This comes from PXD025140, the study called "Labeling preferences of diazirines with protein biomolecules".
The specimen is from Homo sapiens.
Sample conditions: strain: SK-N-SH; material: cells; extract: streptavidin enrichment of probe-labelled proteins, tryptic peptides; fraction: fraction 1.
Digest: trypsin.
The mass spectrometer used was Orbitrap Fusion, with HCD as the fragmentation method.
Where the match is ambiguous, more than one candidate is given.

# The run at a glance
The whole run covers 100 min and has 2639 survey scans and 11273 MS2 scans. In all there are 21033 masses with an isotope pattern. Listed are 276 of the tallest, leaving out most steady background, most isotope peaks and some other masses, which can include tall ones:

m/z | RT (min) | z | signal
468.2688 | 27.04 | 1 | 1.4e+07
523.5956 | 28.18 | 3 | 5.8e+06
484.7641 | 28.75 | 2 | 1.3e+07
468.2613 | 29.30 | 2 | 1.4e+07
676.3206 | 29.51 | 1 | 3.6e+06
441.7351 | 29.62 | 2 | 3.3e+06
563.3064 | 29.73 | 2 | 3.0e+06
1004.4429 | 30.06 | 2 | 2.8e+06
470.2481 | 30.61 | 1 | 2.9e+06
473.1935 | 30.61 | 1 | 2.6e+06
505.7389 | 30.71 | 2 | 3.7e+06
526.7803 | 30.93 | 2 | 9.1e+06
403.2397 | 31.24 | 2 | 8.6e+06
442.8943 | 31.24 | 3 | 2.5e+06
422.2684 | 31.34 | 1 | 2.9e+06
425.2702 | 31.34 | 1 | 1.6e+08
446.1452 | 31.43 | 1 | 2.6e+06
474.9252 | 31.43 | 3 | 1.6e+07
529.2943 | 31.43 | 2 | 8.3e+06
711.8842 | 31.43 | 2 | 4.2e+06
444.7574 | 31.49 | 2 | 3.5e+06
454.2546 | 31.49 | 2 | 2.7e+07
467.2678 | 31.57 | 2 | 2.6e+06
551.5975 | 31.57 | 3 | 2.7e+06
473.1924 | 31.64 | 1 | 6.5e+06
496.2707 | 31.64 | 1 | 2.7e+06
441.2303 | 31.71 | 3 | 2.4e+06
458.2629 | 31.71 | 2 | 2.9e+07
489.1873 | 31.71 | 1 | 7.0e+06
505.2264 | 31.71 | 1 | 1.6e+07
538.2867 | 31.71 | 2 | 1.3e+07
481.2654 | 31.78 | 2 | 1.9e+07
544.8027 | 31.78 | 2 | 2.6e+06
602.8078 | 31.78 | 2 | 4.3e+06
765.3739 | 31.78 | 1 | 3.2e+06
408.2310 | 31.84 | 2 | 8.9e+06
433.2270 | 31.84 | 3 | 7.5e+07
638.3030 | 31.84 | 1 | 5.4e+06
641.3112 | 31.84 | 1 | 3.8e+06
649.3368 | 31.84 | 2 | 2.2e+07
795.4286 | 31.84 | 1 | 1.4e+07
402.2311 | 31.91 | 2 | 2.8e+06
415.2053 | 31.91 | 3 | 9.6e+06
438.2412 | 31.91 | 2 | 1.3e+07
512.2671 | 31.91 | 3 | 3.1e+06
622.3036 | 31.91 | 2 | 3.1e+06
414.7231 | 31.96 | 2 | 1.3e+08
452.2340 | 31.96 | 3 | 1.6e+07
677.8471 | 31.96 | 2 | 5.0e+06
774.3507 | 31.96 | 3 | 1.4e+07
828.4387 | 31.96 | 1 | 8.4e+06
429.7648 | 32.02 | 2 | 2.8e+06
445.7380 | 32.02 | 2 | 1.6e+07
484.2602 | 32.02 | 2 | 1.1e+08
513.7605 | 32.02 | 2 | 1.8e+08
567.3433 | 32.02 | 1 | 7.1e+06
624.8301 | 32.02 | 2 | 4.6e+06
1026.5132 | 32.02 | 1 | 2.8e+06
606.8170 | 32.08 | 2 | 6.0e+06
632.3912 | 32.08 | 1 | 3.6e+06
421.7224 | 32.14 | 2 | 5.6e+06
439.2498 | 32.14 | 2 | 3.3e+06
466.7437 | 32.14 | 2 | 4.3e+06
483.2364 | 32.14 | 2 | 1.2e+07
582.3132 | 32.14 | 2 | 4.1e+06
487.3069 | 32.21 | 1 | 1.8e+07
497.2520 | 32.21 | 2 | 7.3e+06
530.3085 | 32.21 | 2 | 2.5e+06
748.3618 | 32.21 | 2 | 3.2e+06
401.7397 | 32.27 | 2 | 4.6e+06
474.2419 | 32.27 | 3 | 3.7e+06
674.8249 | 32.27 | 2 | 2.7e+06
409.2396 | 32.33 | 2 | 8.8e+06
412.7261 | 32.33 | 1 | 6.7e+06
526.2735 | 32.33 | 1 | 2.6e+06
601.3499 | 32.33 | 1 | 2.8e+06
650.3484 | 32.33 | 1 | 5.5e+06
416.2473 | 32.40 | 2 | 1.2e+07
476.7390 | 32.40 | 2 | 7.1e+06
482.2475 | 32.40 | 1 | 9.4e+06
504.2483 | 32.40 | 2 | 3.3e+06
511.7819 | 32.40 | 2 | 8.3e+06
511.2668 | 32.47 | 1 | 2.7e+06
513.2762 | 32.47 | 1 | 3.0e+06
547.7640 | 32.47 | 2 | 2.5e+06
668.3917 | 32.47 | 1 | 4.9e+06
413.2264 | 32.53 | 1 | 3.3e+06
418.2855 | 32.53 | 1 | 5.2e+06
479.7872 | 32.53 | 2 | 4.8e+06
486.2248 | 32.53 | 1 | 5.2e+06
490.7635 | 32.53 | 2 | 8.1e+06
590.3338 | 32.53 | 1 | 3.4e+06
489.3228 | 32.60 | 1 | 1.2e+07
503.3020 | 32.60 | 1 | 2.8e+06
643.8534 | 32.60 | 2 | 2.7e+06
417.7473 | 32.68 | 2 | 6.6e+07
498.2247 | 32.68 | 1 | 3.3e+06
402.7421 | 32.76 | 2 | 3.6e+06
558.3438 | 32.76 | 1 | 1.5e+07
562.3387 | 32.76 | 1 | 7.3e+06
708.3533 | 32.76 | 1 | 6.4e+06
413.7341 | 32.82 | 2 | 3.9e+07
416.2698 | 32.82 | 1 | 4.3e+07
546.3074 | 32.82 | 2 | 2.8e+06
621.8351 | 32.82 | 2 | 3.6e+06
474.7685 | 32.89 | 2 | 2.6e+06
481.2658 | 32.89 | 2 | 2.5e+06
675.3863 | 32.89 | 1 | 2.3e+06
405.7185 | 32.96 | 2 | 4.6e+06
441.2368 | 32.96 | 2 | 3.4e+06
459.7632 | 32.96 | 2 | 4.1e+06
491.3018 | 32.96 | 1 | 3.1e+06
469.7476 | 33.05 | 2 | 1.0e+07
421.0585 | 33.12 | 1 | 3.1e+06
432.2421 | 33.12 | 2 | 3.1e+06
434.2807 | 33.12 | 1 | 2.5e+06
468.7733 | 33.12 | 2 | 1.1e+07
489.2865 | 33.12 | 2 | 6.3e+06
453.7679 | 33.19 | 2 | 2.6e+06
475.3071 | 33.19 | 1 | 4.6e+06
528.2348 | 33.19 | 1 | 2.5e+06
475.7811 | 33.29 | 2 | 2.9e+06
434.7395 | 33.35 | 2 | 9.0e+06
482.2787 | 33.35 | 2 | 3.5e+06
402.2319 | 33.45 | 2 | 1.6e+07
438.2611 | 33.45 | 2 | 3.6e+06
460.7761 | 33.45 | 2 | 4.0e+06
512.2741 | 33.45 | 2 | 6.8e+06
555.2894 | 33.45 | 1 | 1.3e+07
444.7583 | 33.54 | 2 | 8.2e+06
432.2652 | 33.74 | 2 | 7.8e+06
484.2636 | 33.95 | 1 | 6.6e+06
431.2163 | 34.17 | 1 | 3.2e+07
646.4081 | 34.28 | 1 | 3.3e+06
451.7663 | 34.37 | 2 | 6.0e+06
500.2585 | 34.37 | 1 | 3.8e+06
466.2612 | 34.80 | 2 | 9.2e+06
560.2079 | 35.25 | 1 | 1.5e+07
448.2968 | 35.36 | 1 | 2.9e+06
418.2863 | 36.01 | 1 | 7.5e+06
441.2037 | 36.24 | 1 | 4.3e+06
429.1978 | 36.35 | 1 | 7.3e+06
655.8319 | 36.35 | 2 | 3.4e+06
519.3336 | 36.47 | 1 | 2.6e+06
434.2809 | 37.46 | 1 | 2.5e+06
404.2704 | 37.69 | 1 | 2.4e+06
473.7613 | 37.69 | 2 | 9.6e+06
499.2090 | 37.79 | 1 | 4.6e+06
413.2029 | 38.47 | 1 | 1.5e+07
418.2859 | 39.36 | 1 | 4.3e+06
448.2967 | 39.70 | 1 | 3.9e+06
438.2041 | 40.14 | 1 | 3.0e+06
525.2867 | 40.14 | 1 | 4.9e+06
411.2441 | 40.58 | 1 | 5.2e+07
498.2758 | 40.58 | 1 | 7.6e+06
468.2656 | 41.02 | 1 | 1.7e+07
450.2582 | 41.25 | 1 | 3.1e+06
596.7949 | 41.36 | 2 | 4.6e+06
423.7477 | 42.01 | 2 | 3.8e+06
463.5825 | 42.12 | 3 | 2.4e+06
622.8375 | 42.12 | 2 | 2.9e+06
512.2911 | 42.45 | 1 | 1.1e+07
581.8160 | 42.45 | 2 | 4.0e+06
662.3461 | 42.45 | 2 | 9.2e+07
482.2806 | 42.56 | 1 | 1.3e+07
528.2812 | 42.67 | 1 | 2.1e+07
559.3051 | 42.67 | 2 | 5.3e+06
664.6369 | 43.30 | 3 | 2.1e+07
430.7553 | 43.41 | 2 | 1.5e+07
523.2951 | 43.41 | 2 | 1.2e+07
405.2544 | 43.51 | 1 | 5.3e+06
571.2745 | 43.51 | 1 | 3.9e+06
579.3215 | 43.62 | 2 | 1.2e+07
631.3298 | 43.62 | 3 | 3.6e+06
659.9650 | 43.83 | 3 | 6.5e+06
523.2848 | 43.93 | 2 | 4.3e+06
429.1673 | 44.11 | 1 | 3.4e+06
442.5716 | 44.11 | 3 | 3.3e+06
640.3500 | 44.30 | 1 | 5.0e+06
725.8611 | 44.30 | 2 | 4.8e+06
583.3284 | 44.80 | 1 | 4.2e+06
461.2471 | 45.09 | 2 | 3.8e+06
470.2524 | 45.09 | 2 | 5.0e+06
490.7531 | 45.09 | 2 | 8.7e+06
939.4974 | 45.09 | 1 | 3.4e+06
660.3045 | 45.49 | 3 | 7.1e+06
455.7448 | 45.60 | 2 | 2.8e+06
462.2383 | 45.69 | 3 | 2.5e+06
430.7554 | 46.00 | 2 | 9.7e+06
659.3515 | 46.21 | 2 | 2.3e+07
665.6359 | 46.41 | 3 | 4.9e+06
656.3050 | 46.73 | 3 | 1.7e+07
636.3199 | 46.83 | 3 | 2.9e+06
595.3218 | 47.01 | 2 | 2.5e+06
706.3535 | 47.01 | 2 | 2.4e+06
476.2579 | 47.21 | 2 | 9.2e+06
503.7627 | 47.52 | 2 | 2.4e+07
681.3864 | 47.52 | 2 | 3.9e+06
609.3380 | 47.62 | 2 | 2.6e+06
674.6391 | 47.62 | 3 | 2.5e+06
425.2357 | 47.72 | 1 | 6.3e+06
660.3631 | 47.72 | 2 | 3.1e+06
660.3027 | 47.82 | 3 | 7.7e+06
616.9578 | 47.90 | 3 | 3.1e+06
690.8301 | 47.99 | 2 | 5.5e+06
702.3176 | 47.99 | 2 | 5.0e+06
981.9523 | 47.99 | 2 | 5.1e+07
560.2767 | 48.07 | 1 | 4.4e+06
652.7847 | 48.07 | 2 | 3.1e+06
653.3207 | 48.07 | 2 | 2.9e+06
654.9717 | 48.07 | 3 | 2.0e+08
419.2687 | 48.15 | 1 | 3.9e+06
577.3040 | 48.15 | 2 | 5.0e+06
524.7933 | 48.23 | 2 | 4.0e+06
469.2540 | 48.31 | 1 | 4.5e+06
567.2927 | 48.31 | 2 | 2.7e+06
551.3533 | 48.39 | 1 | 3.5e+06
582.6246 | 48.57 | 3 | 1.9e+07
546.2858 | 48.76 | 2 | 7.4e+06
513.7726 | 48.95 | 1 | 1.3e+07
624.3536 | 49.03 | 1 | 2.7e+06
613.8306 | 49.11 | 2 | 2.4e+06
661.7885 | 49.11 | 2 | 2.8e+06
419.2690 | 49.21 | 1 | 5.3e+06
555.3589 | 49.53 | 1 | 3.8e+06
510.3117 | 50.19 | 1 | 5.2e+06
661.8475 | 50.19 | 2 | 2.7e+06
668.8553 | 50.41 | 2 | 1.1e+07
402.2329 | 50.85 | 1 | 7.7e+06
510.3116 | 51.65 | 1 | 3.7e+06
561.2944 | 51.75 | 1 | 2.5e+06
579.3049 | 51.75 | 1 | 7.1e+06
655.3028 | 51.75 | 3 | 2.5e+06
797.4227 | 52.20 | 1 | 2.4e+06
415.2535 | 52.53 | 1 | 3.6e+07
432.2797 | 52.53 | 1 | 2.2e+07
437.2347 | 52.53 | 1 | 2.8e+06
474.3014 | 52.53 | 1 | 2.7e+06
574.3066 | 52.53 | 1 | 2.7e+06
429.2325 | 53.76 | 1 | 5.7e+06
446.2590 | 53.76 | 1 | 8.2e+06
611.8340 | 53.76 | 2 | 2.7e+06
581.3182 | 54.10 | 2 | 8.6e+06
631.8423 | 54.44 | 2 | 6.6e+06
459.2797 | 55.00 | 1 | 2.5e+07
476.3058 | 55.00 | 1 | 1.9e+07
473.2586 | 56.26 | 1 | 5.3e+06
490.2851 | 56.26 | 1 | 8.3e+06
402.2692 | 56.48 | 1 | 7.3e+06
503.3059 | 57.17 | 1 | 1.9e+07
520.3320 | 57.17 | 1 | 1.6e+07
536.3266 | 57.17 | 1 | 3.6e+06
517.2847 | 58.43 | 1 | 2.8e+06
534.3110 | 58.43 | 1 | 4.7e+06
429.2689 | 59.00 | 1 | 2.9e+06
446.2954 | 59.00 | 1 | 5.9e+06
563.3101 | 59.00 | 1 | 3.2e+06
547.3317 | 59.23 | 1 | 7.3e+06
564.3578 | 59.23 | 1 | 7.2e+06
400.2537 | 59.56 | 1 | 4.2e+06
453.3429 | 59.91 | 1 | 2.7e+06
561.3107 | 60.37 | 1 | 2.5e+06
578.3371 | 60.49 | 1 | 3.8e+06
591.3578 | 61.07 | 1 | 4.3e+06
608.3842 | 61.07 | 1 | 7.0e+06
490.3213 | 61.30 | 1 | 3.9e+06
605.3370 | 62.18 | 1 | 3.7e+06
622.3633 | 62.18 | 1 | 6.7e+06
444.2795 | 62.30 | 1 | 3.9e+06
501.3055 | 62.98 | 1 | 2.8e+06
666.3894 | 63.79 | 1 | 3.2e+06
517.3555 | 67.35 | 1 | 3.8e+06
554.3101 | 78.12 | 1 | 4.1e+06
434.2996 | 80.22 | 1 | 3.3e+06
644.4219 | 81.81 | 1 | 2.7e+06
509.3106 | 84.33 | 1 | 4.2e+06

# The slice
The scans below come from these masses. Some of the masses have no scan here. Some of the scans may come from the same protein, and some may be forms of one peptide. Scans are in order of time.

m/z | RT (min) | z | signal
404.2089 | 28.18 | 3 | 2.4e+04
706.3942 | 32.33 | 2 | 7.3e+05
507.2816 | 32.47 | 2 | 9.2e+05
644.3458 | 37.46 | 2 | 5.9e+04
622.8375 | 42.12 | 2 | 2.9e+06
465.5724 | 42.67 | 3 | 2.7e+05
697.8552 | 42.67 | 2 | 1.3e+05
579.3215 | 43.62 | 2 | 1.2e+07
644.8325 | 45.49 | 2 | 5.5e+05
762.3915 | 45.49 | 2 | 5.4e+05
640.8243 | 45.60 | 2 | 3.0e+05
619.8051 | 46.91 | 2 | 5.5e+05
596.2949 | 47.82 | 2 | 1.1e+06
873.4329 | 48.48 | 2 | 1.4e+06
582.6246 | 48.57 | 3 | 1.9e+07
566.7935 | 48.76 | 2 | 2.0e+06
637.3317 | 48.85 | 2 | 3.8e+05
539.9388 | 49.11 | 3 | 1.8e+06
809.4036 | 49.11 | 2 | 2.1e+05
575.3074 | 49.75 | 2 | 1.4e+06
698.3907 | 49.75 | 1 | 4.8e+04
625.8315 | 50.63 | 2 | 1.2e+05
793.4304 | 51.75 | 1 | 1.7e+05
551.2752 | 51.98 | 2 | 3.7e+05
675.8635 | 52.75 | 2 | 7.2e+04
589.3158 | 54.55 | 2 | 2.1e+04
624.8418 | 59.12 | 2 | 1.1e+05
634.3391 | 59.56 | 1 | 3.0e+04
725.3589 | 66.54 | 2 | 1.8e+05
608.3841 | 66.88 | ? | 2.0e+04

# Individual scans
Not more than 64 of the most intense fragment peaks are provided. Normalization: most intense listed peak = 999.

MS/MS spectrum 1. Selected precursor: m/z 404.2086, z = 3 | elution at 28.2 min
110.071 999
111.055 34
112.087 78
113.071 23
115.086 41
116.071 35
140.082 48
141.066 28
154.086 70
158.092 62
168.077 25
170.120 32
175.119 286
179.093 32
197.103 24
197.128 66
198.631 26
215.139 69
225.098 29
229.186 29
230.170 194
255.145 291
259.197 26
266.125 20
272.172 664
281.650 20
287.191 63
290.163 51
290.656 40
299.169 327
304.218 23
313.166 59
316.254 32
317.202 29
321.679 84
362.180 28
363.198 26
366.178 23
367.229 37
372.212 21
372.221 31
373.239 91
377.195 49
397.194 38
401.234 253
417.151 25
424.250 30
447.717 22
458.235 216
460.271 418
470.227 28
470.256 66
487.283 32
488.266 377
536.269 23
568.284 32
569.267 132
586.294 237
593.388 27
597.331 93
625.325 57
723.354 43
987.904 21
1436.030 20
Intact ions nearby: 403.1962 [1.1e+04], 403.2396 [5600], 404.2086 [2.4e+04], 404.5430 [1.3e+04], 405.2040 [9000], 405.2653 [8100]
Matched peaks: 175.119 (y1 +R), 272.172 (y2 +P), 458.235 (y4 +GE), 586.294 (y5 +Q), 723.354 (y6 +H), 362.180 (y6(2+)), 287.191 (b1 +(tmt)-G), 401.234 (b2 +N), 488.266 (b3 +S), 625.325 (b4 +H), 313.166 (b4(2+)), 377.195 (b5(2+) +Q), 470.227 (b7(2+) +GE), 158.092 (y1-NH3), 255.145 (y2-NH3), 568.284 (y5-H2O), 569.267 (y5-NH3), 470.256 (b3-H2O), 397.194 (b6-NH3(2+)), 259.197 (a1), 373.239 (a2), 460.271 (a3), 597.331 (a4), 197.103 (SH-CO internal), 225.098 (SH internal), 266.125 (HQ internal), 110.071 (H immonium), 112.087 (R-NH3 immonium), 230.170 (whole tag)
Likeliest peptide: (tmt)-GNSHQGEPR
Reliability: very high, 99%

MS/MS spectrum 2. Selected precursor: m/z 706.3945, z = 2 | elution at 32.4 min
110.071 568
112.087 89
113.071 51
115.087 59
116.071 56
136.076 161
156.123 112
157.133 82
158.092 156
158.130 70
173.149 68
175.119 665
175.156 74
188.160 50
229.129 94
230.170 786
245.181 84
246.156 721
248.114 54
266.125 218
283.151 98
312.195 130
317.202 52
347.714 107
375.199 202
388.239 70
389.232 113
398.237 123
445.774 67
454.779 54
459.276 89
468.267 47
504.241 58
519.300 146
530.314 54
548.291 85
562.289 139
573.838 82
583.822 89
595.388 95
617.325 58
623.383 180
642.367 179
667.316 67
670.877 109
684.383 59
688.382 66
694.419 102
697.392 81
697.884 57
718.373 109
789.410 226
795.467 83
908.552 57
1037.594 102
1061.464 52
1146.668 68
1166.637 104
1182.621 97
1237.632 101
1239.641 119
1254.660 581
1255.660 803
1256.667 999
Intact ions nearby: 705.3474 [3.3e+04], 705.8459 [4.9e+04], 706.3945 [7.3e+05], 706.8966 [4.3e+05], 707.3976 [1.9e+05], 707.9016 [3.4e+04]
Matched peaks: 175.119 (y1 +R), 246.156 (y2 +A), 375.199 (y3 +E), 504.241 (y4 +E), 617.325 (y5 +L), 718.373 (y6 +T), 789.410 (y7 +A), 1146.668 (y8 +K(tmt)), 573.838 (y8(2+)), 642.367 (y9(2+) +H), 670.877 (y10(2+) +G), 266.125 (b3 +AGH), 623.383 (b4 +K(tmt)), 694.419 (b5 +A), 347.714 (b5(2+)), 795.467 (b6 +T), 398.237 (b6(2+)), 908.552 (b7 +L), 454.779 (b7(2+)), 1037.594 (b8 +E), 519.300 (b8(2+)), 1166.637 (b9 +E), 583.822 (b9(2+)), 158.092 (y1-NH3), 229.129 (y2-NH3), 248.114 (b3-H2O), 389.232 (b6-H2O(2+)), 445.774 (b7-H2O(2+)), 595.388 (a4), 697.392 (precursor-H2O(2+)), 697.884 (precursor-NH3(2+)), 110.071 (H immonium), 112.087 (R-NH3 immonium), 230.170 (whole tag)
Likeliest peptide: AGHK(tmt)ATLEEAR
Reliability: very high, 99%

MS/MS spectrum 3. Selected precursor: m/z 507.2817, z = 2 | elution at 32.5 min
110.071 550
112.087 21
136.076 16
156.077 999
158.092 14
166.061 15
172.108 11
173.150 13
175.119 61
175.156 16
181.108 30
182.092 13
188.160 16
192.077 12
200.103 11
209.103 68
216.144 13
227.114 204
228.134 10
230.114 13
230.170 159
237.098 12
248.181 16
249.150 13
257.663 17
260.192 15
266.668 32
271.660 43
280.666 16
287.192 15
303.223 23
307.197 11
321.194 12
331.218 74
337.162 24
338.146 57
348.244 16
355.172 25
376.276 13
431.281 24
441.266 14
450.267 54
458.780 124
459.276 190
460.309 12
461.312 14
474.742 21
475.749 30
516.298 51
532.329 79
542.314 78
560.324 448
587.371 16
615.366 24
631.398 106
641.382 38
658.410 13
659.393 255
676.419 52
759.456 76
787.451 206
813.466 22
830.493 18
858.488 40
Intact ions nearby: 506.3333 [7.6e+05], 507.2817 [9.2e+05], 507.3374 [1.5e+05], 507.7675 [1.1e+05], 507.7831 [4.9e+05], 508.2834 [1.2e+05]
Matched peaks: 156.077 (y1 +H), 227.114 (y2 +A), 355.172 (y3 +Q), 331.218 (b1 +(tmt)-T), 459.276 (b2 +Q), 560.324 (b3 +T), 659.393 (b4 +V), 787.451 (b5 +Q), 858.488 (b6 +A), 209.103 (y2-H2O), 337.162 (y3-H2O), 338.146 (y3-NH3), 441.266 (b2-H2O), 542.314 (b3-H2O), 641.382 (b4-H2O), 303.223 (a1), 431.281 (a2), 532.329 (a3), 631.398 (a4), 759.456 (a5), 830.493 (a6), 172.108 (QA-CO internal), 200.103 (QA internal), 228.134 (VQ internal), 230.114 (QT internal), 110.071 (H immonium), 230.170 (whole tag)
Likeliest peptide: (tmt)-TQTVQAH
Reliability: very high, 99%

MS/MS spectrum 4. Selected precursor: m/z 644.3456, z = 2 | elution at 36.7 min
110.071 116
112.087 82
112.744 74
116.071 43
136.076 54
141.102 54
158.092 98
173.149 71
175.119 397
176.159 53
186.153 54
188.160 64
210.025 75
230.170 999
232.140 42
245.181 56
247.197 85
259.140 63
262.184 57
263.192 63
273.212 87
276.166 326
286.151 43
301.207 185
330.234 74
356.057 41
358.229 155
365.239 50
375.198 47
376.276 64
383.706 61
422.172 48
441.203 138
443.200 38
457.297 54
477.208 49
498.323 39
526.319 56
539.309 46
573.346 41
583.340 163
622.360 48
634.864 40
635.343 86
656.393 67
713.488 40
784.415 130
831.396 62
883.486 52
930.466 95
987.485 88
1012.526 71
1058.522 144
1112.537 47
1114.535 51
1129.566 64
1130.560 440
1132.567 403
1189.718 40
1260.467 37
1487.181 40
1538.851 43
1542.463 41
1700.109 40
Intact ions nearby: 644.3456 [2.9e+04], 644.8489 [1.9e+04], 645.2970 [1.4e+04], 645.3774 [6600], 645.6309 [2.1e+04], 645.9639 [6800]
Matched peaks: 175.119 (y1 +R), 276.166 (y2 +T), 930.466 (y9), 987.485 (y10 +G), 301.207 (b1 +(tmt)-A), 358.229 (b2 +G), 526.319 (b4 +PA), 583.340 (b5 +G), 784.415 (b7 +NS), 883.486 (b8 +V), 1012.526 (b9 +E), 158.092 (y1-NH3), 259.140 (y2-NH3), 273.212 (a1), 330.234 (a2), 498.323 (a4), 635.343 (precursor-H2O(2+)), 112.087 (R-NH3 immonium), 230.170 (whole tag)
Likeliest peptide: (tmt)-AGPAGNSVETR
Reliability: very high, 99%

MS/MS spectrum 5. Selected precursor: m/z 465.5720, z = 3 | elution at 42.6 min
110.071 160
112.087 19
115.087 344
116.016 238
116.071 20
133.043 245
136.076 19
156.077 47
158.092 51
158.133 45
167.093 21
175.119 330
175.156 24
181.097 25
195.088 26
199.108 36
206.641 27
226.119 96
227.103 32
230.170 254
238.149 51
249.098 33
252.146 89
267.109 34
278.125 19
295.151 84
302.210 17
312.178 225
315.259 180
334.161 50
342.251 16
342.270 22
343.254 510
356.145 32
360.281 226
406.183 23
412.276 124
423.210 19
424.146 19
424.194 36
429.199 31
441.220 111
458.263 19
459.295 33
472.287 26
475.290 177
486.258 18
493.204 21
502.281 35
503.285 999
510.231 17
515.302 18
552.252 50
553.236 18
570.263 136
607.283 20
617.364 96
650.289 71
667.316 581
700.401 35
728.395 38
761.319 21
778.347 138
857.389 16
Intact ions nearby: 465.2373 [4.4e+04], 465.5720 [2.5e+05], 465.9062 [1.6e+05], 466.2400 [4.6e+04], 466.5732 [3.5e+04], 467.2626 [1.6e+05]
Matched peaks: 175.119 (y1 +R), 312.178 (y2 +H), 441.220 (y3 +E), 570.263 (y4 +E), 667.316 (y5 +P), 334.161 (y5(2+)), 343.254 (b1 +(tmt)-I), 503.285 (b2 +C(cam)), 728.395 (b4 +PQ), 158.092 (y1-NH3), 295.151 (y2-NH3), 423.210 (y3-H2O), 424.194 (y3-NH3), 552.252 (y4-H2O), 553.236 (y4-NH3), 650.289 (y5-NH3), 778.347 (y6-NH3), 315.259 (a1), 475.290 (a2), 700.401 (a4), 199.108 (PE-CO internal), 226.119 (PQ internal), 227.103 (PE internal), 249.098 (EH-H2O internal), 267.109 (EH internal), 356.145 (PEE internal), 493.204 (PEEH internal), 110.071 (H immonium), 112.087 (R-NH3 immonium), 133.043 (C(cam) immonium), 230.170 (whole tag)
Likeliest peptide: (tmt)-IC(cam)PQPEEHR
Reliability: very high, 99%

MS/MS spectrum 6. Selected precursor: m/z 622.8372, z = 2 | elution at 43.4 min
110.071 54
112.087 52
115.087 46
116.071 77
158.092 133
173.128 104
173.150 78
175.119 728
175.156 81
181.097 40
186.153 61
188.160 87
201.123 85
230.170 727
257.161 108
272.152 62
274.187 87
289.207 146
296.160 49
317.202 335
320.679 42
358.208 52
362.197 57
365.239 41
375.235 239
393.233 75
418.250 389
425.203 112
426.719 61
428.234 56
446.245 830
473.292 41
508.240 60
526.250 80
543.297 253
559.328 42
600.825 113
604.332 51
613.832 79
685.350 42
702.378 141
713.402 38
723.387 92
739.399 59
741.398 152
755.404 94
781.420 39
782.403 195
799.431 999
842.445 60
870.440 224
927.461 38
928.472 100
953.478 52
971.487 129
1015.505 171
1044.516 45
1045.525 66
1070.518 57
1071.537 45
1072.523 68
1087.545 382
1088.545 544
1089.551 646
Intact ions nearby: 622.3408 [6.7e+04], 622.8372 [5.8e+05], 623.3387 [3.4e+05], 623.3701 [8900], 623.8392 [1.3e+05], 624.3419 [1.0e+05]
Matched peaks: 175.119 (y1 +R), 274.187 (y2 +V), 375.235 (y3 +T), 702.378 (y6 +PTE), 799.431 (y7 +P), 928.472 (y8 +E), 317.202 (b1 +(tmt)-S), 446.245 (b2 +E), 543.297 (b3 +P), 741.398 (b5 +PT), 870.440 (b6 +E), 971.487 (b7 +T), 158.092 (y1-NH3), 257.161 (y2-NH3), 358.208 (y3-NH3), 685.350 (y6-NH3), 781.420 (y7-H2O), 782.403 (y7-NH3), 428.234 (b2-H2O), 723.387 (b5-H2O), 953.478 (b7-H2O), 289.207 (a1), 418.250 (a2), 713.402 (a5), 842.445 (a6), 613.832 (precursor-H2O(2+)), 173.128 (TV-CO internal), 201.123 (TV internal), 296.160 (PPT internal), 425.203 (EPPT internal), 526.250 (PPTET internal), 112.087 (R-NH3 immonium), 230.170 (whole tag)
Likeliest peptide: (tmt)-SEPPTETVR
Reliability: very high, 99%

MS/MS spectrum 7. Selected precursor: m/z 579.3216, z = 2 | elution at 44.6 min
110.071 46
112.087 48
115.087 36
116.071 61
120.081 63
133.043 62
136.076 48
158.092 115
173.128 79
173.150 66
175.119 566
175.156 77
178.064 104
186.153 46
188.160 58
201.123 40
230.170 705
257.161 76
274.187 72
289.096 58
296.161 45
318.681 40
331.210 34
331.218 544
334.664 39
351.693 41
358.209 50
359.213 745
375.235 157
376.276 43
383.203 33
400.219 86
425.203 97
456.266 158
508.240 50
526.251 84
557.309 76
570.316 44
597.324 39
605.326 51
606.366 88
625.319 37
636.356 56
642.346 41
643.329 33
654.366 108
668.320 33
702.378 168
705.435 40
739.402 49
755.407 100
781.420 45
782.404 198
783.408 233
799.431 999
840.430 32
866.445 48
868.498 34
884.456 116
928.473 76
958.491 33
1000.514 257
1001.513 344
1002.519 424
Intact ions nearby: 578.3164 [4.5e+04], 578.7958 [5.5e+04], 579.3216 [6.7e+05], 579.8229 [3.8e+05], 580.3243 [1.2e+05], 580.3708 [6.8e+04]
Relative to scan 6, the neutral mass is about 87.03 Da lighter. Recurring here: scan 6's y1, y2, y3, y6 and y7. Shifted by that mass: scan 6's b2 to 359.213 (b1 here), b3 to 456.266 (b2 here), b5 to 654.366 (b4 here), b6 to 783.408 (b5 here), b7 to 884.456 (b6 here).
Matched peaks: 175.119 (y1 +R), 274.187 (y2 +V), 375.235 (y3 +T), 605.326 (y5 +TE), 702.378 (y6 +P), 351.693 (y6(2+)), 799.431 (y7 +P), 400.219 (y7(2+)), 359.213 (b1 +(tmt)-E), 456.266 (b2 +P), 654.366 (b4 +PT), 783.408 (b5 +E), 884.456 (b6 +T), 158.092 (y1-NH3), 257.161 (y2-NH3), 358.209 (y3-NH3), 781.420 (y7-H2O), 782.404 (y7-NH3), 636.356 (b4-H2O), 866.445 (b6-H2O), 331.218 (a1), 755.407 (a5), 570.316 (precursor-H2O(2+)), 173.128 (TV-CO internal), 201.123 (TV internal), 296.161 (PPT internal), 425.203 (PPTE internal), 526.251 (PPTET internal), 625.319 (PPTETV internal), 112.087 (R-NH3 immonium), 230.170 (whole tag)
Likeliest peptide: (tmt)-EPPTETVR
Reliability: very high, 99%

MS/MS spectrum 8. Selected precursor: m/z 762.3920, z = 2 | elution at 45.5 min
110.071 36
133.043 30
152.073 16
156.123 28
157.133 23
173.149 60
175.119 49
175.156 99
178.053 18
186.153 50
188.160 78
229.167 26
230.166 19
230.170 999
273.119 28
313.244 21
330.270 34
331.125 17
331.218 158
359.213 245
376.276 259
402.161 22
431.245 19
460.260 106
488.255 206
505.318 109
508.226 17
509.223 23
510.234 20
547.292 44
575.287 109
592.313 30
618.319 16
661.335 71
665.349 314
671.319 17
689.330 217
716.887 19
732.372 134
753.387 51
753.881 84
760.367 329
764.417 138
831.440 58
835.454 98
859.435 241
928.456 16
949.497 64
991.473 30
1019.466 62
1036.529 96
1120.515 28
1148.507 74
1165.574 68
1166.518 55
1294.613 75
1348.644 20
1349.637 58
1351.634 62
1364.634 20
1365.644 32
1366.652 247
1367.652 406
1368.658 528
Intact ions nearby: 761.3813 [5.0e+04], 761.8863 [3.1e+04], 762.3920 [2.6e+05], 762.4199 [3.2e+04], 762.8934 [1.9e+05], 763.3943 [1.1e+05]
Matched peaks: 376.276 (y1 +K(tmt)), 505.318 (y2 +E), 665.349 (y3 +C(cam)), 764.417 (y4 +V), 835.454 (y5 +A), 949.497 (y6 +N), 1036.529 (y7 +S), 1165.574 (y8 +E), 359.213 (b1 +(tmt)-E), 488.255 (b2 +E), 575.287 (b3 +S), 689.330 (b4 +N), 760.367 (b5 +A), 859.435 (b6 +V), 1019.466 (b7 +C(cam)), 1148.507 (b8 +E), 671.319 (b4-H2O), 331.218 (a1), 460.260 (a2), 547.292 (a3), 661.335 (a4), 732.372 (a5), 831.440 (a6), 991.473 (a7), 1120.515 (a8), 753.387 (precursor-H2O(2+)), 753.881 (precursor-NH3(2+)), 273.119 (SNA internal), 331.125 (ESN internal), 402.161 (ESNA internal), 133.043 (C(cam) immonium), 230.170 (whole tag)
Likeliest peptide: (tmt)-EESNAVC(cam)EK(tmt)
Reliability: very high, 99%

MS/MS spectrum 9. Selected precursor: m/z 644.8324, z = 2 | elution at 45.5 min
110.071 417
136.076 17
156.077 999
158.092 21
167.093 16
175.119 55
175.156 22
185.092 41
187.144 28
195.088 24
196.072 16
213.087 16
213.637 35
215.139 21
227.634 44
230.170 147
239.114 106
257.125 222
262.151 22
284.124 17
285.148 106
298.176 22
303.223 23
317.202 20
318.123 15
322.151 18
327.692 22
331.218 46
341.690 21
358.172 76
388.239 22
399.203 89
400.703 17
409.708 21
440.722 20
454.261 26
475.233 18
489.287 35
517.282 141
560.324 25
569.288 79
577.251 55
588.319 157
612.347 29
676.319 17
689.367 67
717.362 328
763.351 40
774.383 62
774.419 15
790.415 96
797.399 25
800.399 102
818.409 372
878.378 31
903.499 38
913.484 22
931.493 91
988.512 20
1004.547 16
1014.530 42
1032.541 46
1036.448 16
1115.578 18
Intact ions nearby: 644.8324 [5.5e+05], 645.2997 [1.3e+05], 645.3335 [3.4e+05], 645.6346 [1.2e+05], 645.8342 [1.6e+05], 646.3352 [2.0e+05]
Matched peaks: 156.077 (y1 +H), 257.125 (y2 +T), 358.172 (y3 +T), 331.218 (b1 +(tmt)-T), 388.239 (b2 +G), 517.282 (b3 +E), 588.319 (b4 +A), 717.362 (b5 +E), 818.409 (b6 +T), 931.493 (b7 +I), 1032.541 (b8 +T), 239.114 (y2-H2O), 800.399 (b6-H2O), 913.484 (b7-H2O), 1014.530 (b8-H2O), 1115.578 (b9-H2O), 303.223 (a1), 489.287 (a3), 560.324 (a4), 689.367 (a5), 790.415 (a6), 903.499 (a7), 1004.547 (a8), 187.144 (TI-CO internal), 215.139 (TI internal), 110.071 (H immonium), 230.170 (whole tag)
Likeliest peptide: (tmt)-TGEAETITTH
Reliability: very high, 99%

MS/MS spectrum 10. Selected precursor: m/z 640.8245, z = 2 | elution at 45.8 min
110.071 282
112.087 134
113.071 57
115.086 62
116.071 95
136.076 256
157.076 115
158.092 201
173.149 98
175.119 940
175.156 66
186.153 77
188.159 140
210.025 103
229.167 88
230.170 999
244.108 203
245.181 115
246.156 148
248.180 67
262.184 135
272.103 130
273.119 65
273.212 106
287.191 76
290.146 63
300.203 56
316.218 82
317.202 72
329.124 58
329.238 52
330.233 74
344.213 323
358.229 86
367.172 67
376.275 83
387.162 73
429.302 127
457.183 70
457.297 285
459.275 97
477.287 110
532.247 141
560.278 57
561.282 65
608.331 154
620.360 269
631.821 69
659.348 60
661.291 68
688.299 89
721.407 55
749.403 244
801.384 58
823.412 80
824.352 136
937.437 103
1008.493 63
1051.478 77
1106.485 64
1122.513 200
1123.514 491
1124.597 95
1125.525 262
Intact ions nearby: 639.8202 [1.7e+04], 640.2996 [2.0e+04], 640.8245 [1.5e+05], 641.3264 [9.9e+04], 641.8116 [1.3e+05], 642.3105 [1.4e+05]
Matched peaks: 175.119 (y1 +R), 290.146 (y2 +D), 532.247 (y4 +QN), 661.291 (y5 +E), 824.352 (y6 +Y), 937.437 (y7 +I), 344.213 (b1 +(tmt)-N), 457.297 (b2 +I), 620.360 (b3 +Y), 749.403 (b4 +E), 158.092 (y1-NH3), 273.119 (y2-NH3), 387.162 (y3-NH3), 316.218 (a1), 429.302 (a2), 721.407 (a4), 631.821 (precursor-H2O(2+)), 112.087 (R-NH3 immonium), 136.076 (Y immonium), 230.170 (whole tag)
Likeliest peptide: (tmt)-NIYEQNDR
Reliability: very high, 99%

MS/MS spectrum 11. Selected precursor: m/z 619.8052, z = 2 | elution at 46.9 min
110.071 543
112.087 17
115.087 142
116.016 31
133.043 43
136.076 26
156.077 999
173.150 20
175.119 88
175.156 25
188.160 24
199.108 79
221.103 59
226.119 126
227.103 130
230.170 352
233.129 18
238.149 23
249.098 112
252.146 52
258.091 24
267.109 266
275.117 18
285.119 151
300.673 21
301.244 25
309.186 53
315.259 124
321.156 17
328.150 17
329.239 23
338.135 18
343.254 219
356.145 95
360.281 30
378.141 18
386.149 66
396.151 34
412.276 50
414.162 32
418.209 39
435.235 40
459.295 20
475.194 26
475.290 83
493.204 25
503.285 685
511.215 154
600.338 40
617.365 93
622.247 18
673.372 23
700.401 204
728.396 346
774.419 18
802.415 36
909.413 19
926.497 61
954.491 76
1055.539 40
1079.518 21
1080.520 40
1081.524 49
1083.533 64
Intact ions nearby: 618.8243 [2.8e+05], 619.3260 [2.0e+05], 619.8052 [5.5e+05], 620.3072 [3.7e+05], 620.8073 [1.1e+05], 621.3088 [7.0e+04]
Relative to scan 5, the neutral mass is about 156.10 Da lighter. Shared peaks include that scan's b1, b2 and b4. Moved by the same mass: that scan's y2 to 156.077 (y1 here), y3 to 285.119 (y2 here), y4 to 414.162 (y3 here), y5 to 511.215 (y4 here).
Matched peaks: 156.077 (y1 +H), 285.119 (y2 +E), 414.162 (y3 +E), 511.215 (y4 +P), 343.254 (b1 +(tmt)-I), 503.285 (b2 +C(cam)), 600.338 (b3 +P), 728.396 (b4 +Q), 954.491 (b6 +PE), 1083.533 (b7 +E), 267.109 (y2-H2O), 396.151 (y3-H2O), 493.204 (y4-H2O), 622.247 (y5-NH3), 315.259 (a1), 475.290 (a2), 700.401 (a4), 926.497 (a6), 1055.539 (a7), 199.108 (PE-CO internal), 226.119 (PQ internal), 227.103 (PE internal), 258.091 (C(cam)P internal), 338.135 (PEE-H2O internal), 356.145 (PEE internal), 386.149 (C(cam)PQ internal), 110.071 (H immonium), 133.043 (C(cam) immonium), 230.170 (whole tag)
Likeliest peptide: (tmt)-IC(cam)PQPEEH
Reliability: very high, 99%

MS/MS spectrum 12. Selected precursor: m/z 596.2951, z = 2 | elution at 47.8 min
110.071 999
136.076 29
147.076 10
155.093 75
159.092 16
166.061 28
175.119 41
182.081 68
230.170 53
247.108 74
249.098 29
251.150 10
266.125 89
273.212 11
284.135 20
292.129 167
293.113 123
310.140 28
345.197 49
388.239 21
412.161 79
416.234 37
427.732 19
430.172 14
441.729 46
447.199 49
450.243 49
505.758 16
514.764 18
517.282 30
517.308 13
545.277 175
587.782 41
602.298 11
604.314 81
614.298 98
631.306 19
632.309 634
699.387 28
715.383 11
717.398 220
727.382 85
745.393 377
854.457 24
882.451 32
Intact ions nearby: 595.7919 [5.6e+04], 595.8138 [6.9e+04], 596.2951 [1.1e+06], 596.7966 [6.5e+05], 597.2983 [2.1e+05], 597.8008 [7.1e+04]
Matched peaks: 182.081 (y1 +Y), 310.140 (y2 +Q), 447.199 (y3 +H), 345.197 (b1 +(tmt)-D), 416.234 (b2 +A), 545.277 (b3 +E), 632.309 (b4 +S), 745.393 (b5 +I), 882.451 (b6 +H), 441.729 (b6(2+)), 505.758 (b7(2+) +Q), 292.129 (y2-H2O), 293.113 (y2-NH3), 430.172 (y3-NH3), 614.298 (b4-H2O), 727.382 (b5-H2O), 388.239 (a2), 517.282 (a3), 604.314 (a4), 717.398 (a5), 854.457 (a6), 587.782 (precursor-NH3(2+)), 251.150 (IH internal), 266.125 (HQ internal), 110.071 (H immonium), 136.076 (Y immonium), 230.170 (whole tag)
Likeliest peptide: (tmt)-DAESIHQY
Reliability: very high, 99%

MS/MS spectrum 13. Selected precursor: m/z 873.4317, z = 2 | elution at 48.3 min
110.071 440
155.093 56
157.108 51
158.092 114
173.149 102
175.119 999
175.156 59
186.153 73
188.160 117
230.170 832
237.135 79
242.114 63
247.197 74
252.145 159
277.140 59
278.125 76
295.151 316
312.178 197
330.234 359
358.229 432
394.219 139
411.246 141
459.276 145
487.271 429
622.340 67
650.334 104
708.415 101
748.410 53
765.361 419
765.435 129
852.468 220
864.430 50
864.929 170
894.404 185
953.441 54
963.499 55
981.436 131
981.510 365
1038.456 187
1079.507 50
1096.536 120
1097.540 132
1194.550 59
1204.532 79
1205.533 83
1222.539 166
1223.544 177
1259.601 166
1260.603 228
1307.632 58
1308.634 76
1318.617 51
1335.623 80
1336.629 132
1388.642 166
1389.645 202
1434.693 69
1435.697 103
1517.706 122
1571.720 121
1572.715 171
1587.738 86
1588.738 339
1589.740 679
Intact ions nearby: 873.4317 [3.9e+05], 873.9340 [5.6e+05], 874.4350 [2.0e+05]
Matched peaks: 175.119 (y1 +R), 312.178 (y2 +H), 411.246 (y3 +V), 708.415 (y6 +PSI), 765.435 (y7 +G), 852.468 (y8 +S), 981.510 (y9 +E), 1096.536 (y10 +D), 1259.601 (y11 +Y), 1388.642 (y12 +E), 358.229 (b1 +(tmt)-Q), 487.271 (b2 +E), 650.334 (b3 +Y), 765.361 (b4 +D), 894.404 (b5 +E), 981.436 (b6 +S), 1038.456 (b7 +G), 1222.539 (b9 +PS), 1335.623 (b10 +I), 1434.693 (b11 +V), 157.108 (y1-H2O), 158.092 (y1-NH3), 295.151 (y2-NH3), 394.219 (y3-NH3), 748.410 (y7-NH3), 963.499 (y9-H2O), 1079.507 (y10-NH3), 1204.532 (b9-H2O), 330.234 (a1), 459.276 (a2), 622.340 (a3), 953.441 (a6), 1194.550 (a9), 1307.632 (a10), 864.430 (precursor-H2O(2+)), 864.929 (precursor-NH3(2+)), 237.135 (VH internal), 242.114 (SGP internal), 110.071 (H immonium), 230.170 (whole tag), 1097.540 (y10 iso1), 1205.533 (b9-H2O iso1), 1223.544 (b9 iso1), 1260.603 (y11 iso1), 1308.634 (a10 iso1), 1389.645 (y12 iso1), 1435.697 (b11 iso1)
Likeliest peptide: (tmt)-QEYDESGPSIVHR
Reliability: very high, 99%

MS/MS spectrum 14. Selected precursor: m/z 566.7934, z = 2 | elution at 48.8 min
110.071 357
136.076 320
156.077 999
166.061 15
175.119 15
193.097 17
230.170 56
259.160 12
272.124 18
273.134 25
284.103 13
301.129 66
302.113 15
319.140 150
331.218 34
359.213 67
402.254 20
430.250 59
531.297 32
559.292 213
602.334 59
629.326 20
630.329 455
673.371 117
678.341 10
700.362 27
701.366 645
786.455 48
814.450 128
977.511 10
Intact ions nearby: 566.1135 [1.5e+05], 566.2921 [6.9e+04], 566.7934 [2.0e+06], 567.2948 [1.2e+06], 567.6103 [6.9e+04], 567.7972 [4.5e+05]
Matched peaks: 156.077 (y1 +H), 319.140 (y2 +Y), 359.213 (b1 +(tmt)-E), 430.250 (b2 +A), 559.292 (b3 +E), 630.329 (b4 +A), 701.366 (b5 +A), 814.450 (b6 +I), 977.511 (b7 +Y), 301.129 (y2-H2O), 331.218 (a1), 402.254 (a2), 531.297 (a3), 602.334 (a4), 673.371 (a5), 786.455 (a6), 272.124 (AEA internal), 110.071 (H immonium), 136.076 (Y immonium), 230.170 (whole tag)
Likeliest peptide: (tmt)-EAEAAIYH
Reliability: very high, 99%

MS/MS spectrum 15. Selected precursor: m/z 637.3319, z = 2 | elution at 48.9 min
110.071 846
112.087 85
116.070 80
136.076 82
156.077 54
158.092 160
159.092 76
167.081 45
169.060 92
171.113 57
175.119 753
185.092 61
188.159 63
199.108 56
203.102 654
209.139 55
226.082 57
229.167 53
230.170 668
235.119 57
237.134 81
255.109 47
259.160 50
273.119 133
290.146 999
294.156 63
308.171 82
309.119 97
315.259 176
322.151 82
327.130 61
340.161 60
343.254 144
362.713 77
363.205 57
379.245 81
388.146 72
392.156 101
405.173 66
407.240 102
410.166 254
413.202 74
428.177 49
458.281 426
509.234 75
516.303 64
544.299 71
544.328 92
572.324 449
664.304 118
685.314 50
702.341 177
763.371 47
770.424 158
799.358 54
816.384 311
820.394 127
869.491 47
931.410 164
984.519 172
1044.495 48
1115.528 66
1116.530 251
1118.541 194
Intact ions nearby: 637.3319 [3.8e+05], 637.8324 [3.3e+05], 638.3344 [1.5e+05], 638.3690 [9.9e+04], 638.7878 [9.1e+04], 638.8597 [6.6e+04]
Matched peaks: 175.119 (y1 +R), 290.146 (y2 +D), 405.173 (y3 +D), 702.341 (y6 +PTV), 816.384 (y7 +N), 931.410 (y8 +D), 343.254 (b1 +(tmt)-I), 458.281 (b2 +D), 572.324 (b3 +N), 770.424 (b5 +PT), 869.491 (b6 +V), 984.519 (b7 +D), 158.092 (y1-NH3), 273.119 (y2-NH3), 388.146 (y3-NH3), 685.314 (y6-NH3), 799.358 (y7-NH3), 315.259 (a1), 544.328 (a3), 171.113 (PT-CO internal), 199.108 (PT internal), 327.130 (DNP internal), 413.202 (PTVD internal), 428.177 (DNPT internal), 112.087 (R-NH3 immonium), 230.170 (whole tag)
Likeliest peptide: (tmt)-IDNPTVDDR
Reliability: very high, 99%

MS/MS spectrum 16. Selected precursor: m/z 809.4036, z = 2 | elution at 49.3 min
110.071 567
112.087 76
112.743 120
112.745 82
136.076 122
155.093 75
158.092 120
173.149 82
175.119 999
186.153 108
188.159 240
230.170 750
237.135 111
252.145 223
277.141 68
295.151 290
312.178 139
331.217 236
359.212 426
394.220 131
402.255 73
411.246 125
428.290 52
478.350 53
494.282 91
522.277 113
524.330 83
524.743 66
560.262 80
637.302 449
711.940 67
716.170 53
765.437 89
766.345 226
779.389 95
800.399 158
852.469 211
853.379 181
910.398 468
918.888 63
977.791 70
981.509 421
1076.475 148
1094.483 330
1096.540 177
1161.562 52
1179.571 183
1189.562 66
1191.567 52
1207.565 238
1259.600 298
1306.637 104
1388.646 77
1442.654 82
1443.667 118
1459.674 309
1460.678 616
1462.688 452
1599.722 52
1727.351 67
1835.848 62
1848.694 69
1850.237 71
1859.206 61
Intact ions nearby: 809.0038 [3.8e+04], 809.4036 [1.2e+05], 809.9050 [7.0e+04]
Relative to scan 13, the neutral mass is about 128.06 Da lighter. Shared peaks include scan 13's y1, y2, y3, y7, y8, y9, y10 and y11. Moved by the same mass: scan 13's b2 to 359.212 (b1 here), b3 to 522.277 (b2 here), b4 to 637.302 (b3 here), b5 to 766.345 (b4 here), b6 to 853.379 (b5 here).
Matched peaks: 175.119 (y1 +R), 312.178 (y2 +H), 411.246 (y3 +V), 524.330 (y4 +I), 765.437 (y7 +GPS), 852.469 (y8 +S), 981.509 (y9 +E), 1096.540 (y10 +D), 1259.600 (y11 +Y), 359.212 (b1 +(tmt)-E), 522.277 (b2 +Y), 637.302 (b3 +D), 766.345 (b4 +E), 853.379 (b5 +S), 910.398 (b6 +G), 1094.483 (b8 +PS), 1207.565 (b9 +I), 1306.637 (b10 +V), 158.092 (y1-NH3), 295.151 (y2-NH3), 394.220 (y3-NH3), 1076.475 (b8-H2O), 1189.562 (b9-H2O), 331.217 (a1), 494.282 (a2), 1179.571 (a9), 800.399 (precursor-H2O(2+)), 237.135 (VH internal), 110.071 (H immonium), 112.087 (R-NH3 immonium), 136.076 (Y immonium), 230.170 (whole tag)
Likeliest peptide: (tmt)-EYDESGPSIVHR
Reliability: very high, 99%

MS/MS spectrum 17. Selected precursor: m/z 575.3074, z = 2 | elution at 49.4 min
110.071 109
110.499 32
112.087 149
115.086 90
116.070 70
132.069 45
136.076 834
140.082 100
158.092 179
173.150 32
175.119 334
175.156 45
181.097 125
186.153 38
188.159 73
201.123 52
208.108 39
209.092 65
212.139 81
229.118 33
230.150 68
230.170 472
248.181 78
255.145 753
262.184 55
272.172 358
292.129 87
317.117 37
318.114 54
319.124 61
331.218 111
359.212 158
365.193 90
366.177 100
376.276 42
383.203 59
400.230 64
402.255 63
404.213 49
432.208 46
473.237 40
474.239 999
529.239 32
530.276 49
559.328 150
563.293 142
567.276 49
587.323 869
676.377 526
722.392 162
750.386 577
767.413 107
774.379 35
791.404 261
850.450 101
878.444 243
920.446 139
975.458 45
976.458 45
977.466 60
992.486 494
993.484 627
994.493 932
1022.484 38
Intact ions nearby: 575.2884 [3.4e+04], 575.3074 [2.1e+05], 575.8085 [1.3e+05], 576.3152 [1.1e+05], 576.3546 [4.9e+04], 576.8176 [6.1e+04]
Matched peaks: 175.119 (y1 +R), 272.172 (y2 +P), 400.230 (y3 +Q), 563.293 (y4 +Y), 676.377 (y5 +I), 791.404 (y6 +D), 359.212 (b1 +(tmt)-E), 474.239 (b2 +D), 587.323 (b3 +I), 750.386 (b4 +Y), 878.444 (b5 +Q), 158.092 (y1-NH3), 255.145 (y2-NH3), 383.203 (y3-NH3), 774.379 (y6-NH3), 331.218 (a1), 559.328 (a3), 722.392 (a4), 850.450 (a5), 201.123 (DI-CO internal), 229.118 (DI internal), 292.129 (YQ internal), 112.087 (R-NH3 immonium), 136.076 (Y immonium), 230.170 (whole tag)
Likeliest peptide: (tmt)-EDIYQPR
Reliability: very high, 99%

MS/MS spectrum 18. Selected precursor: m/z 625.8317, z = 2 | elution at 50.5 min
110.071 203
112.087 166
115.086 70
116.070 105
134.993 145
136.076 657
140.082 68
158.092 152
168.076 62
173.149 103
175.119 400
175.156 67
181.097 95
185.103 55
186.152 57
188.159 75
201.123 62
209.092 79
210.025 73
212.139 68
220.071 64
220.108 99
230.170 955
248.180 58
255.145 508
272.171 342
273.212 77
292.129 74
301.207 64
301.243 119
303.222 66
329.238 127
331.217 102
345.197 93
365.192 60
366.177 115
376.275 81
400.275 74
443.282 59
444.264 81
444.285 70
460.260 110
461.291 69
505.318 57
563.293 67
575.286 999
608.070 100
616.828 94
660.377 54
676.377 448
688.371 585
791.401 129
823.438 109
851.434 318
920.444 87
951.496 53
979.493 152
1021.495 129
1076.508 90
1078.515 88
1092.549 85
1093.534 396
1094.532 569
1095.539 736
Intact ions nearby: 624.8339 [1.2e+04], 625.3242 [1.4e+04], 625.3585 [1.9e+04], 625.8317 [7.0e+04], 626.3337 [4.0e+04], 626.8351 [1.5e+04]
Compared with scan 17, this peptide measures about 101.05 Da heavier. The peaks in common include scan 17's y1, y2, y4, y5 and y6. Moved by the same mass: that scan's b1 to 460.260 (b2 here), b2 to 575.286 (b3 here), b3 to 688.371 (b4 here), b4 to 851.434 (b5 here), b5 to 979.493 (b6 here).
Matched peaks: 175.119 (y1 +R), 272.171 (y2 +P), 563.293 (y4 +YQ), 676.377 (y5 +I), 791.401 (y6 +D), 920.444 (y7 +E), 331.217 (b1 +(tmt)-T), 460.260 (b2 +E), 575.286 (b3 +D), 688.371 (b4 +I), 851.434 (b5 +Y), 979.493 (b6 +Q), 158.092 (y1-NH3), 255.145 (y2-NH3), 303.222 (a1), 660.377 (a4), 823.438 (a5), 951.496 (a6), 616.828 (precursor-H2O(2+)), 292.129 (YQ internal), 112.087 (R-NH3 immonium), 136.076 (Y immonium), 230.170 (whole tag)
Likeliest peptide: (tmt)-TEDIYQPR
Reliability: very high, 99%

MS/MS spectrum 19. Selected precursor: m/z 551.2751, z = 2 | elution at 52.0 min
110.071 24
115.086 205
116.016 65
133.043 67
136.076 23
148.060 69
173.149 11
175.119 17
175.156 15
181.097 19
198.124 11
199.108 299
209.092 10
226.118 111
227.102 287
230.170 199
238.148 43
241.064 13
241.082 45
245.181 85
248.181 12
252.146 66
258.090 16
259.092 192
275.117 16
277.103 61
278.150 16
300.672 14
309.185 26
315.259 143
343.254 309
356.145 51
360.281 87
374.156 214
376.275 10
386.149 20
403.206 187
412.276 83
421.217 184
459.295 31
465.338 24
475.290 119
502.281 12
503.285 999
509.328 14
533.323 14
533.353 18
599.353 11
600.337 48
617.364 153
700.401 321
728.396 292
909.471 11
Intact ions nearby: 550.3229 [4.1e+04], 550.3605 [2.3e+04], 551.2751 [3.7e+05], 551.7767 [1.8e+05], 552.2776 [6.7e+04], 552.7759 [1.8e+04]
Against scan 11, this peptide measures about 137.06 Da lighter. The peaks in common include that scan's b1, b2, b3 and b4. Shifted by that mass: that scan's y2 to 148.060 (y1 here), y3 to 277.103 (y2 here), y4 to 374.156 (y3 here).
Matched peaks: 148.060 (y1 +E), 277.103 (y2 +E), 374.156 (y3 +P), 343.254 (b1 +(tmt)-I), 503.285 (b2 +C(cam)), 600.337 (b3 +P), 728.396 (b4 +Q), 259.092 (y2-H2O), 356.145 (y3-H2O), 315.259 (a1), 475.290 (a2), 700.401 (a4), 198.124 (PQ-CO internal), 199.108 (PE-CO internal), 209.092 (PE-H2O internal), 226.118 (PQ internal), 227.102 (PE internal), 258.090 (C(cam)P internal), 386.149 (C(cam)PQ internal), 133.043 (C(cam) immonium), 230.170 (whole tag)
Likeliest peptide: (tmt)-IC(cam)PQPEE
Reliability: very high, 99%

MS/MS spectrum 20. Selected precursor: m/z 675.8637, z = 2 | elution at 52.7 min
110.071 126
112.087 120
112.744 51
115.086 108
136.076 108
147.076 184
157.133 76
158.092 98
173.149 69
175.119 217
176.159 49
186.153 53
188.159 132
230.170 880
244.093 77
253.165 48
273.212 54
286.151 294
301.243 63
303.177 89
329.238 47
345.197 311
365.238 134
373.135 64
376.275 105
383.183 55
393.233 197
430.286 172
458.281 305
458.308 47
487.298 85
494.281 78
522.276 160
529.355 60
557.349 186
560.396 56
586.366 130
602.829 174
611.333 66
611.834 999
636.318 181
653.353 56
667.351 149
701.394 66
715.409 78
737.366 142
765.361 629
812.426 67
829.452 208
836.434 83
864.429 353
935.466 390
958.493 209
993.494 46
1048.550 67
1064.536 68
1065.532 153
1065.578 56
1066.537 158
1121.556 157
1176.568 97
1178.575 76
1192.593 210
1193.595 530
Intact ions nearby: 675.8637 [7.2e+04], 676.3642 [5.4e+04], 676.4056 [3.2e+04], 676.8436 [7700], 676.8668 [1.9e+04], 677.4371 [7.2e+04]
Matched peaks: 147.076 (y1 +Q), 303.177 (y2 +R), 487.298 (y4 +AL), 586.366 (y5 +V), 715.409 (y6 +E), 829.452 (y7 +N), 958.493 (y8 +E), 393.233 (b1 +(tmt)-Y), 522.276 (b2 +E), 636.318 (b3 +N), 765.361 (b4 +E), 864.429 (b5 +V), 935.466 (b6 +A), 1048.550 (b7 +L), 602.829 (b8(2+) +R), 286.151 (y2-NH3), 812.426 (y7-NH3), 365.238 (a1), 494.281 (a2), 737.366 (a4), 836.434 (a5), 667.351 (precursor-NH3(2+)), 373.135 (ENE internal), 112.087 (R-NH3 immonium), 136.076 (Y immonium), 230.170 (whole tag)
Likeliest peptide: (tmt)-YENEVALRQ
Reliability: very high, 99%

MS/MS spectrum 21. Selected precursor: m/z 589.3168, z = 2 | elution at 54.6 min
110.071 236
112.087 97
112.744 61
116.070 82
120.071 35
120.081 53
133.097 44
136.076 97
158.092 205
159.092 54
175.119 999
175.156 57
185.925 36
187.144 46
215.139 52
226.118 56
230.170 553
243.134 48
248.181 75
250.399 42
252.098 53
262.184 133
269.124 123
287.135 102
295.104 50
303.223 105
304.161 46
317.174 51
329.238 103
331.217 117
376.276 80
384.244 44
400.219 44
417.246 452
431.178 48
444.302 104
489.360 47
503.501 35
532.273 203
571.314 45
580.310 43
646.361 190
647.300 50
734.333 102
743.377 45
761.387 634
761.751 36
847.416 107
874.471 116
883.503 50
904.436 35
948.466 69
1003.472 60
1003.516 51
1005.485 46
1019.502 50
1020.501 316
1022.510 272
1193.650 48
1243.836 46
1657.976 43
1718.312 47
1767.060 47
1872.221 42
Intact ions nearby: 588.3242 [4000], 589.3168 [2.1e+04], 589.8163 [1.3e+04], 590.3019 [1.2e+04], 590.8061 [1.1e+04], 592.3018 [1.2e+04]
Matched peaks: 175.119 (y1 +R), 304.161 (y2 +E), 417.246 (y3 +L), 532.273 (y4 +D), 647.300 (y5 +D), 734.333 (y6 +S), 847.416 (y7 +L), 331.217 (b1 +(tmt)-T), 444.302 (b2 +L), 646.361 (b4 +SD), 761.387 (b5 +D), 874.471 (b6 +L), 1003.516 (b7 +E), 158.092 (y1-NH3), 287.135 (y2-NH3), 400.219 (y3-NH3), 743.377 (b5-H2O), 303.223 (a1), 580.310 (precursor-H2O(2+)), 215.139 (LE-CO internal), 243.134 (LE internal), 431.178 (LSDD internal), 112.087 (R-NH3 immonium), 230.170 (whole tag)
Likeliest peptide: (tmt)-TLSDDLER
Reliability: very high, 99%

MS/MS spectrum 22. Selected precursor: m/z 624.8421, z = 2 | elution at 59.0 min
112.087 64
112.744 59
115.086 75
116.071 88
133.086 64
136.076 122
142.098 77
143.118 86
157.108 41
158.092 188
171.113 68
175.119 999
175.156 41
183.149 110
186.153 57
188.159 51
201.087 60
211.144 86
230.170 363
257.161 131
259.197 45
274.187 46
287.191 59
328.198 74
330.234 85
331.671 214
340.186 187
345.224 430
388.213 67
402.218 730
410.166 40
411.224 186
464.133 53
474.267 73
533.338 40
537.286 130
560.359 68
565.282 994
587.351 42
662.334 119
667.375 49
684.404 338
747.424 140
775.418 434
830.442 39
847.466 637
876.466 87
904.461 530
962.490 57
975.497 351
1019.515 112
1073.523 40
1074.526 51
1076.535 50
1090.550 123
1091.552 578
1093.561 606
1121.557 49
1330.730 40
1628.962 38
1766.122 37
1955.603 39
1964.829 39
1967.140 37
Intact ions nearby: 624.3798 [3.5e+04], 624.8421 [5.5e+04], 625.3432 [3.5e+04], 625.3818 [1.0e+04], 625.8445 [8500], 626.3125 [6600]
Matched peaks: 175.119 (y1 +R), 274.187 (y2 +V), 345.224 (y3 +A), 474.267 (y4 +E), 587.351 (y5 +L), 684.404 (y6 +P), 847.466 (y7 +Y), 962.490 (y8 +D), 287.191 (b1 +(tmt)-G), 402.218 (b2 +D), 565.282 (b3 +Y), 662.334 (b4 +P), 775.418 (b5 +L), 904.461 (b6 +E), 975.497 (b7 +A), 157.108 (y1-H2O), 158.092 (y1-NH3), 257.161 (y2-NH3), 328.198 (y3-NH3), 667.375 (y6-NH3), 830.442 (y7-NH3), 259.197 (a1), 537.286 (a3), 747.424 (a5), 876.466 (a6), 143.118 (AV-CO internal), 171.113 (AV internal), 183.149 (PL-CO internal), 201.087 (EA internal), 211.144 (PL internal), 340.186 (PLE internal), 411.224 (PLEA internal), 112.087 (R-NH3 immonium), 136.076 (Y immonium), 230.170 (whole tag)
Likeliest peptide: (tmt)-GDYPLEAVR
Reliability: very high, 99%

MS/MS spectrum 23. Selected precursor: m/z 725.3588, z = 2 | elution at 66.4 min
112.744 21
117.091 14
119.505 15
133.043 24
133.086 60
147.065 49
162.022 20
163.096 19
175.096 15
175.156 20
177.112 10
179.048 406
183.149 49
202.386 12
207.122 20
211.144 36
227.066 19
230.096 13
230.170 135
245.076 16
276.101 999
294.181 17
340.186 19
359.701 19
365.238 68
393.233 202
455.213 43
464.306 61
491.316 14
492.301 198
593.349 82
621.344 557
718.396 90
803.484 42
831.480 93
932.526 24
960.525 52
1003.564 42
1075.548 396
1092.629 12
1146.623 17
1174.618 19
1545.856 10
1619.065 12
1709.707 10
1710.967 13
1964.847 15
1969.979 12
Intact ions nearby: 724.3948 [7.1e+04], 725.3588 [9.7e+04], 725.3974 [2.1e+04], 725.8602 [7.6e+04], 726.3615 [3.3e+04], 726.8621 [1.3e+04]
Matched peaks: 179.048 (y1 +C(cam)), 276.101 (y2 +P), 393.233 (b1 +(tmt)-Y), 492.301 (b2 +V), 621.344 (b3 +E), 718.396 (b4 +P), 831.480 (b5 +I), 960.525 (b6 +E), 1075.548 (b7 +D), 1174.618 (b8 +V), 365.238 (a1), 464.306 (a2), 593.349 (a3), 803.484 (a5), 932.526 (a6), 1146.623 (a8), 183.149 (PI-CO internal), 211.144 (PI internal), 227.066 (ED-H2O internal), 245.076 (ED internal), 340.186 (EPI internal), 455.213 (PIED internal), 133.043 (C(cam) immonium), 230.170 (whole tag)
Likeliest peptide: (tmt)-YVEPIEDVPC(cam)
Reliability: very high, 99%

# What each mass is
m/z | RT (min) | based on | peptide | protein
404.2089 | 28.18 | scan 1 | (tmt)-GNSHQGEPR | KRT10 (or a close relative), a contaminant
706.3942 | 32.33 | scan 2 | AGHK(tmt)ATLEEAR | NPEPPS
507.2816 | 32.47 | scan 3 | (tmt)-TQTVQAH | A2M of Bos taurus, a contaminant
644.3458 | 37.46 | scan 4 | (tmt)-AGPAGNSVETR | APEH
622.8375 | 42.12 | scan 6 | (tmt)-SEPPTETVR | A2M of Bos taurus, a contaminant
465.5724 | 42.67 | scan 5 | (tmt)-IC(cam)PQPEEHR | A2M of Bos taurus, a contaminant
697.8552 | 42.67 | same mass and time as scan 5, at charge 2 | (tmt)-IC(cam)PQPEEHR | A2M of Bos taurus, a contaminant
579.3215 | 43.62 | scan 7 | (tmt)-EPPTETVR | A2M of Bos taurus, a contaminant
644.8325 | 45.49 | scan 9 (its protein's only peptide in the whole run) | (tmt)-TGEAETITTH | KDELR2 (or a close relative) (rests on one peptide)
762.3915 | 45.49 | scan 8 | (tmt)-EESNAVC(cam)EK(tmt) | A2M of Bos taurus, a contaminant
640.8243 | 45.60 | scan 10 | (tmt)-NIYEQNDR | MSN
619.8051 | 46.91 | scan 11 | (tmt)-IC(cam)PQPEEH | A2M of Bos taurus, a contaminant
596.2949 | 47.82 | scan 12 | (tmt)-DAESIHQY | NPEPPS
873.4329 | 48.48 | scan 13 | (tmt)-QEYDESGPSIVHR | ACTG1 (or a close relative)
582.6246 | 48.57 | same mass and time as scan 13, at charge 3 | (tmt)-QEYDESGPSIVHR | ACTG1 (or a close relative)
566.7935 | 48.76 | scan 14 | (tmt)-EAEAAIYH | PKM
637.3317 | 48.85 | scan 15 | (tmt)-IDNPTVDDR | VCL
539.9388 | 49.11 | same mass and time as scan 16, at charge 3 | (tmt)-EYDESGPSIVHR | ACTG1 (or a close relative)
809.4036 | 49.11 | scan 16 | (tmt)-EYDESGPSIVHR | ACTG1 (or a close relative)
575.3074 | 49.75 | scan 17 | (tmt)-EDIYQPR | A2M of Bos taurus, a contaminant
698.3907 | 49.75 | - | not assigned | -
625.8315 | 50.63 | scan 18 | (tmt)-TEDIYQPR | A2M of Bos taurus, a contaminant
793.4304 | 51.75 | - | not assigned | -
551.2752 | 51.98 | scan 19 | (tmt)-IC(cam)PQPEE | A2M of Bos taurus, a contaminant
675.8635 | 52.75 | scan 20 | (tmt)-YENEVALRQ | KRT10 (or a close relative), a contaminant
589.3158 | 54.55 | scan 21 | (tmt)-TLSDDLER | EIF5
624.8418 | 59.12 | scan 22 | (tmt)-GDYPLEAVR | PKM
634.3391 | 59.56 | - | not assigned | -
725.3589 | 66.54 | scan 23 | (tmt)-YVEPIEDVPC(cam) | EEF2
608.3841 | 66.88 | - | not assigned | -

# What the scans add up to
- Scans 1 and 20: 2 peptides of Keratin, type I cytoskeletal 10 (KRT10, P13645), a common contaminant. These scans cover residues 186-194 and 238-246 of its 584 residues.
- Scans 2 and 12: 2 peptides of Puromycin-sensitive aminopeptidase (NPEPPS, P55786). These scans cover residues 716-726 and 901-908 of its 919 residues.
- Scans 3, 5, 6, 7, 8, 11, 17, 18 and 19: 9 peptides of Alpha-2-macroglobulin (A2M, Q7SIH1, Bos taurus), a common contaminant. These scans cover residues 281-289, 473-479, 690-698, 726-734 and 1230-1237 of its 1510 residues.
- Scans 13 and 16: 2 peptides of Actin, cytoplasmic 2 (ACTG1, P63261). These scans cover residues 360-372 of its 375 residues. Each could also come from a close relative.
- Scans 14 and 22: 2 peptides of Pyruvate kinase PKM (PKM, P14618). These scans cover residues 368-376 and 384-391 of its 531 residues.